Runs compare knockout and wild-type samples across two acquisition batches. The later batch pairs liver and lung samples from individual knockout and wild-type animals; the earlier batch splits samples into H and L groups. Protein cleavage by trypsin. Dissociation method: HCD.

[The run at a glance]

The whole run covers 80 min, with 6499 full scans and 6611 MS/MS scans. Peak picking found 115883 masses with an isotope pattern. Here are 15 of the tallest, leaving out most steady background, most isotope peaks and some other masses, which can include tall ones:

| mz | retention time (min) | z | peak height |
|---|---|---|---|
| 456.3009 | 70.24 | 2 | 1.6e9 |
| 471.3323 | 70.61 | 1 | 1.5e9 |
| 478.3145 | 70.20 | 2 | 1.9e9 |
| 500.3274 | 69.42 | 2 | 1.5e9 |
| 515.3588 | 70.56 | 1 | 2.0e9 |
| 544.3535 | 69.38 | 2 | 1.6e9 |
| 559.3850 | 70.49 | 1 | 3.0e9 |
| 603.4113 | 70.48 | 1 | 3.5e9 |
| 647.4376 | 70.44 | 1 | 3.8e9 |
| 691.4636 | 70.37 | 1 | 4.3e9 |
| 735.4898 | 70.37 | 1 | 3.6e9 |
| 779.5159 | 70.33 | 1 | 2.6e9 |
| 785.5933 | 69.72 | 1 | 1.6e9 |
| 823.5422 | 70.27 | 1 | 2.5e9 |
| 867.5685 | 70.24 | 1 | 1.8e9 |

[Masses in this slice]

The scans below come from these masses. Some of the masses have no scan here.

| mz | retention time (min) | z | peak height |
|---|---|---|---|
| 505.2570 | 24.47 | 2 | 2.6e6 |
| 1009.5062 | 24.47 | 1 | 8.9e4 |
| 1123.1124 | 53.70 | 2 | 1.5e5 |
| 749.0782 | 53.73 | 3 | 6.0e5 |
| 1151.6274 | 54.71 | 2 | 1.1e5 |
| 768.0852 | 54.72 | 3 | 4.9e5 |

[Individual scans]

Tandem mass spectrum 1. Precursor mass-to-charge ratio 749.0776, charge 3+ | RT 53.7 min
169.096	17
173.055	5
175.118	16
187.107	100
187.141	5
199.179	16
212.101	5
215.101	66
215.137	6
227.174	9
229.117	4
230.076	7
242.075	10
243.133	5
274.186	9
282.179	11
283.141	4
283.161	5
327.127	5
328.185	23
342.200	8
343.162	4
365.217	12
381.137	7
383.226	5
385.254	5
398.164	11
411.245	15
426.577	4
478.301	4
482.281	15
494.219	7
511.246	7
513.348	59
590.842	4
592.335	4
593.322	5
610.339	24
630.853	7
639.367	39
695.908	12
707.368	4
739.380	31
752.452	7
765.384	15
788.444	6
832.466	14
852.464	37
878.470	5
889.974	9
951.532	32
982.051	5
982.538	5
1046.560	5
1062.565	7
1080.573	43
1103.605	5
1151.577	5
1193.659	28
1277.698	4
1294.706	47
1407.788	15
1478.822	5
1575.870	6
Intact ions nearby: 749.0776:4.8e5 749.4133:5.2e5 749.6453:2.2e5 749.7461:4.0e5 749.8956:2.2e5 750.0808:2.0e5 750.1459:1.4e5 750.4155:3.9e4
Fragment annotation: 175.118 y1, 274.186 y2, 411.245 y3, 482.281 y4, 610.339 y5, 739.380 y6, 852.464 y7, 951.532 y8, 1080.573 y9, 1193.659 y10, 1407.788 y12, 1478.822 y13, 1575.870 y14, 788.444 y14^2, 215.101 b2, 328.185 b3, 1062.565 y9-18, 187.107 a2, 169.096 int PA, 187.141 int LT-28, 199.179 int IL-28, 212.101 int NP, 215.137 int LT, 227.174 int IL, 229.117 int LD, 230.076 int DN, 243.133 int LE, 282.179 int PAL, 327.127 int DNP, 342.200 int ILD, 383.226 int PALT, 398.164 int DNPA
Sequence: DVILDNPALTLEVLEQAHVR
Match confidence: high

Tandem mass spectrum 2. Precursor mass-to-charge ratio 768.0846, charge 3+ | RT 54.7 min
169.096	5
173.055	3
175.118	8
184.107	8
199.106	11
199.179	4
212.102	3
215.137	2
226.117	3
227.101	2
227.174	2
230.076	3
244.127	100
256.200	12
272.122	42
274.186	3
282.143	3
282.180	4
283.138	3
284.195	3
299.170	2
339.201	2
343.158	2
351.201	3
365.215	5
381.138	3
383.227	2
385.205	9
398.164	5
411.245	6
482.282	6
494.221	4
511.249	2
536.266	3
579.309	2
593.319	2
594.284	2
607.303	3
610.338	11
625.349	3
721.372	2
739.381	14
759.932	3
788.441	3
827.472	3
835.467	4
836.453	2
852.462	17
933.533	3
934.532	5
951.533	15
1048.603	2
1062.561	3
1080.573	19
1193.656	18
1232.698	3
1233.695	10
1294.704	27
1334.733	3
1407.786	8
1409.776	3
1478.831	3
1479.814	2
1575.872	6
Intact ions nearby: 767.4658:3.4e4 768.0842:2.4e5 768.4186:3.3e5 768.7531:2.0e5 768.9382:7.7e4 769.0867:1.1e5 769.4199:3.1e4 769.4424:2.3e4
Compared with scan 1, this peptide measures about 57.02 Da heavier. Shared peaks include that scan's y7, y8, y9, y10, y12, y13, y14 and y14^2. Moved by the same mass: that scan's b2 to 272.122, b3 to 385.205.
Fragment annotation: 175.118 y1, 274.186 y2, 411.245 y3, 482.282 y4, 610.338 y5, 739.381 y6, 852.462 y7, 951.533 y8, 1080.573 y9, 1193.656 y10, 1294.704 y11, 1407.786 y12, 1478.831 y13, 1575.872 y14, 788.441 y14^2, 173.055 b1, 272.122 b2, 385.205 b3, 721.372 y6-18, 1062.561 y9-18, 836.453 y15-18^2, 244.127 a2, 169.096 int PA, 184.107 int NP-28, 199.179 int IL-28, 212.102 int NP, 215.137 int LT, 227.174 int IL, 230.076 int DN, 282.180 int PAL, 283.138 int NPA, 343.158 int LDN, 383.227 int PALT, 398.164 int DNPA, 625.349 int PALTLE
Sequence: [Carbamidomethyl]-DVILDNPALTLEVLEQAHVR
Match confidence: fairly high

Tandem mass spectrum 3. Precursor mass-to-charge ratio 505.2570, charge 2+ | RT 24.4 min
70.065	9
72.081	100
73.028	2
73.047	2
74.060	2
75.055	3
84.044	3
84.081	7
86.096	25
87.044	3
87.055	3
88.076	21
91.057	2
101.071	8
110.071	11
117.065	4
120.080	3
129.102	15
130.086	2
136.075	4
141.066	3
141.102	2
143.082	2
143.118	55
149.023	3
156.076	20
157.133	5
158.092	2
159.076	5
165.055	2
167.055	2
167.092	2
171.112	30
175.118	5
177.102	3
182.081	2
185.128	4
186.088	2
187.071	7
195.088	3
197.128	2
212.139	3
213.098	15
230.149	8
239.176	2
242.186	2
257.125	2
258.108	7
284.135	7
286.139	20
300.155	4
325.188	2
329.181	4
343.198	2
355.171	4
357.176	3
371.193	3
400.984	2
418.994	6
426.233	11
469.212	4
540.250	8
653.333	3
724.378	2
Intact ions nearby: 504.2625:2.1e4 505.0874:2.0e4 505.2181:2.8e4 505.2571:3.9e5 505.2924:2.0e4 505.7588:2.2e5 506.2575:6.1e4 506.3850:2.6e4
Fragment annotation: 156.076 y1, 213.098 y2, 284.135 y3, 355.171 y4, 469.212 y5, 540.250 y6, 653.333 y7, 724.378 y8, 171.112 b2, 286.139 b3, 357.176 b4, 195.088 y2-18, 143.118 a2, 329.181 a4, 143.082 int AA, 157.133 int AL-28, 158.092 int AN-28, 159.076 int AD-28, 185.128 int AL, 186.088 int AN, 187.071 int AD, 257.125 int ANA, 258.108 int ADA, 300.155 int DAL, 371.193 int ADAL, 72.081 imm. V, 86.096 imm. L/I, 87.055 imm. N, 110.071 imm. H
Sequence: VADALANAAGH
Match confidence: high

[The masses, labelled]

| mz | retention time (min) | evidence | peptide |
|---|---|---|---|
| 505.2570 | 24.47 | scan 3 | VADALANAAGH |
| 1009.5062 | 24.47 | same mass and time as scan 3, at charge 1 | VADALANAAGH |
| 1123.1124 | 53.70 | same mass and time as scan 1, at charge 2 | DVILDNPALTLEVLEQAHVR |
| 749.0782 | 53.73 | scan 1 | DVILDNPALTLEVLEQAHVR |
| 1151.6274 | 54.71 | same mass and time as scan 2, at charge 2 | [Carbamidomethyl]-DVILDNPALTLEVLEQAHVR |
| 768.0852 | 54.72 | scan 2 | [Carbamidomethyl]-DVILDNPALTLEVLEQAHVR |